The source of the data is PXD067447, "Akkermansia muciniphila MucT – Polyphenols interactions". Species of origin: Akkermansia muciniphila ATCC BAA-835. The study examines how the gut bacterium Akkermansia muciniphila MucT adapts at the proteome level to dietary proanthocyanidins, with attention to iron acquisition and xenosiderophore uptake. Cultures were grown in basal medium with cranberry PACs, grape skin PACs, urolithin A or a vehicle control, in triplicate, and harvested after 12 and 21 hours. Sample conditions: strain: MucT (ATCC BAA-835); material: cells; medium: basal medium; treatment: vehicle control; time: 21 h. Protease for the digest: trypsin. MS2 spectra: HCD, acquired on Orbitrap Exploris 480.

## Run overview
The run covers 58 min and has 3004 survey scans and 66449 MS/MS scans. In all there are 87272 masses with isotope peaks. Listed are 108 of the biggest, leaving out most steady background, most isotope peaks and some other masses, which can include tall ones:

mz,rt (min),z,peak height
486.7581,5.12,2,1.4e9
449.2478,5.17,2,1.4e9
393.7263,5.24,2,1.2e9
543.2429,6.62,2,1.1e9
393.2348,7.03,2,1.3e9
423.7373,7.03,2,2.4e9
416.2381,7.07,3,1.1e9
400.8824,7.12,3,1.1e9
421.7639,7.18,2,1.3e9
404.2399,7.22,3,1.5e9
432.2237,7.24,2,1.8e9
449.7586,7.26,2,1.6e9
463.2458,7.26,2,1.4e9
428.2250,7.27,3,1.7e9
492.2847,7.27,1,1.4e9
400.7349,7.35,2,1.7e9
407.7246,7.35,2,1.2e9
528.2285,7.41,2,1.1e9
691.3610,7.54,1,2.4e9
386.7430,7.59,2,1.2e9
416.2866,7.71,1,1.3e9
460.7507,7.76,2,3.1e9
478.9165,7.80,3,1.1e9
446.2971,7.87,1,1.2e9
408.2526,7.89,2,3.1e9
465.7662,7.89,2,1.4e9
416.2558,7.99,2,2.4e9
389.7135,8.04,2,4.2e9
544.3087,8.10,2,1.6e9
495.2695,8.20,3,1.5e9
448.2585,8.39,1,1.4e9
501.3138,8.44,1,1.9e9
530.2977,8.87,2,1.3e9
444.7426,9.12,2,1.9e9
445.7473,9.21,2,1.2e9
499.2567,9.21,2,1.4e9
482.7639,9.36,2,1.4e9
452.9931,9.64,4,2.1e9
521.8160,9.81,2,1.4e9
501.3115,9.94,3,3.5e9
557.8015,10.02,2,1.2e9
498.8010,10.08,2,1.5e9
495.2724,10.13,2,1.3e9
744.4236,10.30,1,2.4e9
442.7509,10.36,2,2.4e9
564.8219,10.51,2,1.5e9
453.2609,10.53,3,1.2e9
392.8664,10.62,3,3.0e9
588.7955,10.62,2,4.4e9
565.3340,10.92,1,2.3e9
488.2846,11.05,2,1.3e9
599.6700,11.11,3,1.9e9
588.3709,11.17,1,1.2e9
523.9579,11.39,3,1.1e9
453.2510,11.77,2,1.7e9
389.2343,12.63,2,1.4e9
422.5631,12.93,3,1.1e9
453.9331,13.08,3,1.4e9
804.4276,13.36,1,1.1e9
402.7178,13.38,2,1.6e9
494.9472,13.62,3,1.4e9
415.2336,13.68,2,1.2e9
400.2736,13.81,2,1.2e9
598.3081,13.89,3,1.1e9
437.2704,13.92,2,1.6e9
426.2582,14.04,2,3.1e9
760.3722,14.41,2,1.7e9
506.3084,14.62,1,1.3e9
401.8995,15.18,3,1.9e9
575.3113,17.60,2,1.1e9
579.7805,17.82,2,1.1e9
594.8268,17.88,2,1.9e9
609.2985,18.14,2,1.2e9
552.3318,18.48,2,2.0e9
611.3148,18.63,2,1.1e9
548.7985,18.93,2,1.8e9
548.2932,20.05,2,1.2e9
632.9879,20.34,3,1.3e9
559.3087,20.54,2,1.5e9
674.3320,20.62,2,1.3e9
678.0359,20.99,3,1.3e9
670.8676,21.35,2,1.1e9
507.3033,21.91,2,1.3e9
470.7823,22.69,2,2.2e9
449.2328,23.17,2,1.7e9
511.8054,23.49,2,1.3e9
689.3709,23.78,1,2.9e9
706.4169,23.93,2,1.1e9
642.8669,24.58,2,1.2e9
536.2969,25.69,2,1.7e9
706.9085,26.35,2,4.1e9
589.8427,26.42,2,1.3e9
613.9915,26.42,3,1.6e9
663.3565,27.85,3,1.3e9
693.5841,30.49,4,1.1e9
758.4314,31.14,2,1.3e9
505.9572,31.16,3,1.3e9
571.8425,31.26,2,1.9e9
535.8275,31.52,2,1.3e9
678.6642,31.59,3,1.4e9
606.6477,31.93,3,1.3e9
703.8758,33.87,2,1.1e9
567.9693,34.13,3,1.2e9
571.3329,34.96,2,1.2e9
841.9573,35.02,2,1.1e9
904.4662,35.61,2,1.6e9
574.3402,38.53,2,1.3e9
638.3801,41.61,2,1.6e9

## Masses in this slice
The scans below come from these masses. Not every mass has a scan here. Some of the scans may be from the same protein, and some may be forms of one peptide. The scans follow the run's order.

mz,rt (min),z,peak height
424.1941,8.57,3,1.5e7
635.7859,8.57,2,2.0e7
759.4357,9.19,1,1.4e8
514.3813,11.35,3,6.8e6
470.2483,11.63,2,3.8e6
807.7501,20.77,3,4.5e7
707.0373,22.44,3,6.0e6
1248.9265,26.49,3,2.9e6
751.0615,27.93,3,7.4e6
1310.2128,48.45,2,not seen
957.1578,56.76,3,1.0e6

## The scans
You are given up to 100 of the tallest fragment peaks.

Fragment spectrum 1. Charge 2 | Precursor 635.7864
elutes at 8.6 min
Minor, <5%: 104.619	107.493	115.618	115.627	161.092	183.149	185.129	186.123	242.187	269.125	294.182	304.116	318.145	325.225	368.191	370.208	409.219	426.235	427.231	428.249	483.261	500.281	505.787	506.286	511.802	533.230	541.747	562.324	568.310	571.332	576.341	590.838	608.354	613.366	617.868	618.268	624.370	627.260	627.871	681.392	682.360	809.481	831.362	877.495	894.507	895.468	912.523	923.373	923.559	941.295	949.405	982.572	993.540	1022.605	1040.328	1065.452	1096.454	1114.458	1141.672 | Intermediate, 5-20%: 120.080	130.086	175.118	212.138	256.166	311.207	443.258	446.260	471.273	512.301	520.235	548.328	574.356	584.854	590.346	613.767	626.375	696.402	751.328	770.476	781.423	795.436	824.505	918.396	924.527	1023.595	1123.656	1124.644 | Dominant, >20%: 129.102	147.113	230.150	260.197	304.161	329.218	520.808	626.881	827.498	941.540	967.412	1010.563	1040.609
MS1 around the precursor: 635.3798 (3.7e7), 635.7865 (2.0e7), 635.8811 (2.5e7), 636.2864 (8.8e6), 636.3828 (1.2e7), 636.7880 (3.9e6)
Matches:
1. TSFSGRDTDER (prob. 90%)
Protein: Uncharacterized protein (Amuc_0122, B2ULS3)
Peaks accounted for: imm. F 120.080 | a2 161.092 | y1 175.118 | y2 304.161 | b3-H2O 318.145 | y4 520.235 | y9-NH3^2+ 533.230 | y9^2+ 541.747 | y7-NH3 831.362 | y8-NH3 918.396 | b9-H2O 949.405 | b9 967.412 | y9-NH3 1065.452 | b10 1096.454
Looks chimeric with: TKVNGPVKGELK (2+), giving y1 147.113 | b2 230.150 | y2 260.197 | b3 329.218 | b4 443.258 | y4 446.260 | b5 500.281 | y5 574.356 | b7 696.402 | y7 770.476 | y8 827.498 | y9 941.540 | b10 1010.563 | y10 1040.609

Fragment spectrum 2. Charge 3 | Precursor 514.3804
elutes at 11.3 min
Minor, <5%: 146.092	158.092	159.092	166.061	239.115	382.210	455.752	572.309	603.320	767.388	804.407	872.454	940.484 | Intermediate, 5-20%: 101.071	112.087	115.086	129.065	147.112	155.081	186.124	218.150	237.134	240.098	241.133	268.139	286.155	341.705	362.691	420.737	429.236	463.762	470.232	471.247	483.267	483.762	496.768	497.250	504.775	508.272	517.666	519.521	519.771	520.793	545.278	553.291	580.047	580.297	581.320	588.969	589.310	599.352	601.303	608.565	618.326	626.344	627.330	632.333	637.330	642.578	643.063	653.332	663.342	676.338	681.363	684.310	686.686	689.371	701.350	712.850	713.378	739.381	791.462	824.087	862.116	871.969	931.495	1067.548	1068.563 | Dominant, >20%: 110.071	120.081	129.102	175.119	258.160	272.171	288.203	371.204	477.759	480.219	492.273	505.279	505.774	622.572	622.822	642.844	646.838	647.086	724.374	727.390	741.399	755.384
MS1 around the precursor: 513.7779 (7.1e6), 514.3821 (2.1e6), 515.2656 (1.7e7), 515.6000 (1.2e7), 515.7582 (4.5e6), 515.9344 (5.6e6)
Matches: unknown

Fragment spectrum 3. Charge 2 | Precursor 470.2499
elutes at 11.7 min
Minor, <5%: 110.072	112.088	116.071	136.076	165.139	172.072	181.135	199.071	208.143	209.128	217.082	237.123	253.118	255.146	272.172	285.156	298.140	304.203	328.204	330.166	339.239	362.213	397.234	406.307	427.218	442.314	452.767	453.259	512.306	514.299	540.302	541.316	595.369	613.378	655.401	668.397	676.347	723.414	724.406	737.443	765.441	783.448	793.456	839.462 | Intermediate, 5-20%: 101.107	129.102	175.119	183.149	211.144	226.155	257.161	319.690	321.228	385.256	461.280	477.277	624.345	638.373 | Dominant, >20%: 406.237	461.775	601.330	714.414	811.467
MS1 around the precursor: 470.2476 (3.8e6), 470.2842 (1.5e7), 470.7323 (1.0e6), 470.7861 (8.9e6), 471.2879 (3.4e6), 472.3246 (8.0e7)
Matches: no peptide assigned
Some peaks fit a peptide that may have been co-isolated: KPISELPR (2+), giving y1 175.119 | b2 226.155 | y2 272.172 | b3 339.239 | y3 385.256 | y4 514.299 | y5 601.330 | b6 668.397 | y6 714.414 | y7 811.467

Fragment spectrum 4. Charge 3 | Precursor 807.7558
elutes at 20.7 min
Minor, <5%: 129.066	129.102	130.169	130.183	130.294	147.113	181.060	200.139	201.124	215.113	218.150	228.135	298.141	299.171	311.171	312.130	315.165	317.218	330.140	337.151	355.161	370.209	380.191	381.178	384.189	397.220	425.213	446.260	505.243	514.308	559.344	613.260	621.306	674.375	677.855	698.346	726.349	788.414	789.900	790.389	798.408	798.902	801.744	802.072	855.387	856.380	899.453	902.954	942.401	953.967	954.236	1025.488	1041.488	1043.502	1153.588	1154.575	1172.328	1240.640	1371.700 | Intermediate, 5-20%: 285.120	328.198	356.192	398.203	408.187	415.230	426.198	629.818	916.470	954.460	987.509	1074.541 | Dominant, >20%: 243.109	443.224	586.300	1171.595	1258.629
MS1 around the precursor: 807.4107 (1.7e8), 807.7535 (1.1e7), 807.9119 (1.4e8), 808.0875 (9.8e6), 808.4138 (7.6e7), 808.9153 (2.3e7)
Matches: no reliable match
Some peaks fit a peptide that may have been co-isolated: GANLSPSAQNDLEVAK (2+), giving b2 129.066 | y1 147.113 | y2 218.150 | b3 243.109 | y3 317.218 | b4 356.192 | b5 443.224 | y4 446.260 | y5 559.344 | y6 674.375 | b8 698.346 | y7 788.414 | y8 916.470 | y9 987.509 | y10 1074.541 | y11 1171.595 | y12 1258.629

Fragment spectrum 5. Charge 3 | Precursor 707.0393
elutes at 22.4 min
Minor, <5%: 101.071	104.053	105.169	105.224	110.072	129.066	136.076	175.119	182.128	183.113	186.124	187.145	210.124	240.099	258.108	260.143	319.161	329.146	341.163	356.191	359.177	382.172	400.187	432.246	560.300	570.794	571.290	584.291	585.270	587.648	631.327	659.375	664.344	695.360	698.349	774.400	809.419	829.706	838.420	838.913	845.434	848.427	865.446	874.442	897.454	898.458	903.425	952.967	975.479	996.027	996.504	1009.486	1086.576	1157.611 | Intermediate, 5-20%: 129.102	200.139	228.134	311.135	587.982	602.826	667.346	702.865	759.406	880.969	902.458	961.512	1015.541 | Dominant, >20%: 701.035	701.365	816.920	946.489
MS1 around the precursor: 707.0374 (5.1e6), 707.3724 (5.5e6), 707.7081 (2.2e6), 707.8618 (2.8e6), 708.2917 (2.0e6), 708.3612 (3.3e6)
Matches:
1. QVMKDLAESRPSLGYAPTR (prob. 99%)
Protein: Sialate O-acetylesterase domain-containing protein (Amuc_0837, B2UQD5)
Peaks accounted for: a1 101.071 | imm. M 104.053 | imm. Y 136.076 | y1 175.119 | a2 200.139 | b2-H2O 210.124 | b2 228.134 | internal MK 260.143 | b3-H2O 341.163 | y3-NH3 356.191 | b3 359.177 | b10-H2O^2+ 570.794 | b10-NH3^2+ 571.290 | b5-H2O 584.291 | b5-NH3 585.270 | y16^3+ 587.648 | y16^3+ isotope 587.982 | y11^2+ 602.826 | y17^3+ 631.327 | y6 664.344 | y12^2+ 667.346 | b6-NH3 698.349 | prec-H2O^3+ 701.035 | prec-NH3^3+ 701.365 | y13^2+ 702.865 | y14^2+ 759.406 | y15^2+ 816.920 | b15^2+ 838.420 | y16^2+ 880.969 | b8-H2O 897.454 | b8-H2O isotope 898.458 | y17^2+ 946.489 | y9 961.512 | y18^2+ 996.027
Looks chimeric with: EQAALGADVQLDGK (2+), giving b2 258.108 | y3 319.161 | b3 329.146 | y4 432.246 | y5 560.300 | y6 659.375 | y7 774.400 | y8 845.434 | y9 902.458 | y10 1015.541 | y11 1086.576 | y12 1157.611

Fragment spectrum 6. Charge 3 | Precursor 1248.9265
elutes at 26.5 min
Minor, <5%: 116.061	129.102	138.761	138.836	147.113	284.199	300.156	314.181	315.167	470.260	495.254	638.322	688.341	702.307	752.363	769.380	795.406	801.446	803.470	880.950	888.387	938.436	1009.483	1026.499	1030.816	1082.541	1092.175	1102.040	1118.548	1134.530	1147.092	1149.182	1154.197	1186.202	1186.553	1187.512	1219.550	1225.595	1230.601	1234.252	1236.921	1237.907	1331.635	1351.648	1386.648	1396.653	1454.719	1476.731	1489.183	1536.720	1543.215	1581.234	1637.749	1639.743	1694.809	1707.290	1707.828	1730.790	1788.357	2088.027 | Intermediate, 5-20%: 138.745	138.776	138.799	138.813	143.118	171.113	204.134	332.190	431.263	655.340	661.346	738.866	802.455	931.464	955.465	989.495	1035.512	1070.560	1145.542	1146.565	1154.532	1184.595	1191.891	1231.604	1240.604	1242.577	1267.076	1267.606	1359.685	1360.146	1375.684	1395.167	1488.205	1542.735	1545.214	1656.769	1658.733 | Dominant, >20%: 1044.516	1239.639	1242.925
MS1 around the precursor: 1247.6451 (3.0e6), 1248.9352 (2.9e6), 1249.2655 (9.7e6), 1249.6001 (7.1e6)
Matches:
1. AVLGENANWAGKNESDPETGNLTGSLEGRDTEVQGK picked at isotope +1 (prob. 99%)
Protein: Sialate O-acetylesterase domain-containing protein (Amuc_0837, B2UQD5)
Peaks accounted for: y1-H2O 129.102 | a2 143.118 | y1 147.113 | b2 171.113 | y2 204.134 | b3 284.199 | internal LGE 300.156 | y3-H2O 314.181 | y3-NH3 315.167 | y3 332.190 | y4 431.263 | b5 470.260 | y9^2+ 495.254 | b7-NH3 638.322 | b7 655.340 | y6 661.346 | y13^2+ 688.341 | y14^2+ 738.866 | b8-NH3 752.363 | b8 769.380 | y15^2+ 795.406 | y17^2+ 880.950 | y18^2+ 931.464 | b9-NH3 938.436 | b9 955.465 | y9 989.495 | b10-NH3 1009.483 | b10 1026.499 | y20-H2O^2+ 1035.512 | y20^2+ 1044.516 | y21^2+ 1102.040 | y10 1118.548 | b22^2+ 1134.530 | y22^2+ 1145.542 | y33^3+ 1154.197 | y33^3+ isotope 1154.532 | y34^3+ 1191.891 | y11 1231.604 | prec-H2O^3+ 1242.577 | prec-NH3^3+ 1242.925 | y24^2+ 1267.076 | y13 1375.684 | y27-NH3^2+ 1386.648 | y27^2+ 1395.167 | b14 1454.719 | y14 1476.731 | y28^2+ 1488.205 | y29-NH3^2+ 1536.720 | y29^2+ 1545.214 | y31^2+ 1637.749 | b16-NH3 1639.743 | b16 1656.769 | y33^2+ 1730.790 | y20 2088.027

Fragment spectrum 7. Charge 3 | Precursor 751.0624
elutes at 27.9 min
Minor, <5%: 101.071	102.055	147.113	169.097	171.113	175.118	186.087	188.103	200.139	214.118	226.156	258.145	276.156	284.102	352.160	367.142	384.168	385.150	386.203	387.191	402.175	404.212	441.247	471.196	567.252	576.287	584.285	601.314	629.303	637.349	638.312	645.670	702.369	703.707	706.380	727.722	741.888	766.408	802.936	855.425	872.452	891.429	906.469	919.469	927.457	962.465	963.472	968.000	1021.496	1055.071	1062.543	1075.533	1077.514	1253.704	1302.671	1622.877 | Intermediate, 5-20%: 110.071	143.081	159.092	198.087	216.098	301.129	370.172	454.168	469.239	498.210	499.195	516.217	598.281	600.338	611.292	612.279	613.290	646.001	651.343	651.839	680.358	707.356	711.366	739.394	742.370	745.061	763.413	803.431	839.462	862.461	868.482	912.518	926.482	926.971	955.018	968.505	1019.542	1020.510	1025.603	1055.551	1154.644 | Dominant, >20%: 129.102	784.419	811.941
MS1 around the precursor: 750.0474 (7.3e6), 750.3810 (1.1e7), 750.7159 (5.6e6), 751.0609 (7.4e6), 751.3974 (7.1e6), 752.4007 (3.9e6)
Matches:
1. QSWNIPGGSAVEIKPSPVQEK (prob. 99%)
Protein: Sialate O-acetylesterase domain-containing protein (Amuc_0837, B2UQD5)
Peaks accounted for: a1 101.071 | imm. E 102.055 | y1-H2O 129.102 | y1 147.113 | imm. W 159.092 | internal AV 171.113 | a2 188.103 | b2-H2O 198.087 | b2 216.098 | internal KP 226.156 | y2-H2O 258.145 | y2 276.156 | internal WN 301.129 | internal PGGSA 370.172 | b3-H2O 384.168 | b3-NH3 385.150 | y3-H2O 386.203 | y3-NH3 387.191 | b3 402.175 | y3 404.212 | internal PGGSAV 469.239 | b4-H2O 498.210 | b4-NH3 499.195 | b4 516.217 | y5 600.338 | b5-H2O 611.292 | b5-NH3 612.279 | b5 629.303 | internal PSPVQE 638.312 | prec-H2O^3+ 745.061 | y15^2+ 763.413 | y7-H2O 766.408 | y7 784.419 | y16-H2O^2+ 802.936 | y16-NH3^2+ 803.431 | y16^2+ 811.941 | y17^2+ 868.482 | y8 912.518 | y9 1025.603 | y10 1154.644 | y11 1253.704 | y16 1622.877

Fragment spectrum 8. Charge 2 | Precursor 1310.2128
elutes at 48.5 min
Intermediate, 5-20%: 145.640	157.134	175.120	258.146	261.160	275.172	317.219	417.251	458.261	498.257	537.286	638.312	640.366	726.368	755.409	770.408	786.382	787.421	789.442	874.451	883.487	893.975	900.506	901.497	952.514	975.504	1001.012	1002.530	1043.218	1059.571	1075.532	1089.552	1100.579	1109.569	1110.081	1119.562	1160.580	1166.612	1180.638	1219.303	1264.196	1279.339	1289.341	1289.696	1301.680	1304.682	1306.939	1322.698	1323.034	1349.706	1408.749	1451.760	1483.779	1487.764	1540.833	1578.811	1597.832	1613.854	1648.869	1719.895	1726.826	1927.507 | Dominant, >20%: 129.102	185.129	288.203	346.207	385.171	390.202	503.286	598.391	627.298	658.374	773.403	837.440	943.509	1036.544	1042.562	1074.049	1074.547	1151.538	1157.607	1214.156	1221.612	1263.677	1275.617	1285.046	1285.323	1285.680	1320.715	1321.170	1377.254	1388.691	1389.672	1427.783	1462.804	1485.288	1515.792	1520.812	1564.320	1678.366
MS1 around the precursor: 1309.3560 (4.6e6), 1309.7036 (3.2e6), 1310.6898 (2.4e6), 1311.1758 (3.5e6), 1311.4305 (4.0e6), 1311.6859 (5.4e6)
Matches:
1. FLELLGNLAADLKPYGDTSALAAQK (prob. 99%)
Protein: Sialate O-acetylesterase domain-containing protein (Amuc_0837, B2UQD5)
Peaks accounted for: y1-H2O 129.102 | y2-NH3 258.146 | b2 261.160 | y2 275.172 | y3 346.207 | b3 390.202 | y4 417.251 | b4 503.286 | b7-NH3 770.408 | b7 787.421 | y8 789.442 | b8-NH3 883.487 | b8 900.506 | b19-H2O^2+ 1001.012 | y20^2+ 1002.530 | b20-H2O^2+ 1036.544 | b11 1157.607 | y12 1221.612 | prec-NH3^2+ 1301.680 | y13 1349.706 | y14 1462.804 | y16 1648.869 | y17 1719.895
Looks chimeric with: ALLNQMDLGASLEQLLAPGKANSFRDSENVM[+15.9949]PALLGK (3+), giving b2 185.129 | y3 317.219 | y6 598.391 | b7 786.382 | b15 1597.832

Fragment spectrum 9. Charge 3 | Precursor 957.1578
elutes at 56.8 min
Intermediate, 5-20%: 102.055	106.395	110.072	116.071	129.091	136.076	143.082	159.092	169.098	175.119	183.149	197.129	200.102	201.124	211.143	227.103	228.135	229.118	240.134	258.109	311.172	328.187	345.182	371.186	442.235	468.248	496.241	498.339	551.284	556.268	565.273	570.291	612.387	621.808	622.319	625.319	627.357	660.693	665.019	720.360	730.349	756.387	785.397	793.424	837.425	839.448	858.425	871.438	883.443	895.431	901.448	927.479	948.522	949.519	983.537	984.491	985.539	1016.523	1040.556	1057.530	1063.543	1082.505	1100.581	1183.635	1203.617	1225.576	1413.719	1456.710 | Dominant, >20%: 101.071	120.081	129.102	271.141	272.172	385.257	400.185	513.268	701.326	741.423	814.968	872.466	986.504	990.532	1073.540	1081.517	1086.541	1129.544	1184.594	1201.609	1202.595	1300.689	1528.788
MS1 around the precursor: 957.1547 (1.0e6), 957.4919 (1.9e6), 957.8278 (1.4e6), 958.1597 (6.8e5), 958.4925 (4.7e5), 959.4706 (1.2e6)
Matches:
1. AAQELGMTVNNLVDLVQSNMENLIRP (prob. 99%)
Protein: TatD-related deoxyribonuclease (Amuc_1277, B2URL7)
Peaks accounted for: imm. Q 101.071 | imm. E 102.055 | y1 116.071 | b2 143.082 | internal AQ 200.102 | internal TV 201.124 | internal NL 228.135 | internal DL 229.118 | internal QE 258.109 | b3 271.141 | y2 272.172 | internal LVD 328.187 | y3 385.257 | b4 400.185 | b5-NH3 496.241 | y4 498.339 | b5 513.268 | b6 570.291 | y5 612.387 | b7 701.326 | y6 741.423 | y13-NH3^2+ 756.387 | y7 872.466 | b9-H2O 883.443 | b9 901.448 | y8 986.504 | y9 1073.540 | b11 1129.544 | y10-NH3 1184.594 | y10 1201.609 | b12-NH3 1225.576 | y11 1300.689 | b14 1456.710 | y13 1528.788

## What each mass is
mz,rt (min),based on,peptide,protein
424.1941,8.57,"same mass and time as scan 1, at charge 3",TSFSGRDTDER,Uncharacterized protein (B2ULS3)
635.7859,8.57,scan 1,TSFSGRDTDER,Uncharacterized protein (B2ULS3)
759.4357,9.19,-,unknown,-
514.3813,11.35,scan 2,unknown,-
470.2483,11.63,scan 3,unknown,-
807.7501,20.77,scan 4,unknown,-
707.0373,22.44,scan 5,QVMKDLAESRPSLGYAPTR,Sialate O-acetylesterase domain-containing protein (B2UQD5)
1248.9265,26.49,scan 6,AVLGENANWAGKNESDPETGNLTGSLEGRDTEVQGK picked at isotope +1,Sialate O-acetylesterase domain-containing protein (B2UQD5)
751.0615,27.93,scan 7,QSWNIPGGSAVEIKPSPVQEK,Sialate O-acetylesterase domain-containing protein (B2UQD5)
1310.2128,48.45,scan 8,FLELLGNLAADLKPYGDTSALAAQK,Sialate O-acetylesterase domain-containing protein (B2UQD5)
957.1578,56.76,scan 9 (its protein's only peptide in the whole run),AAQELGMTVNNLVDLVQSNMENLIRP,TatD-related deoxyribonuclease (B2URL7) (rests on one peptide)

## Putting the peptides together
- Scans 5, 6, 7 and 8: 4 peptides of Sialate O-acetylesterase domain-containing protein (Amuc_0837, B2UQD5). These scans cover residues 182-242, 246-264 and 403-423 of its 518 residues.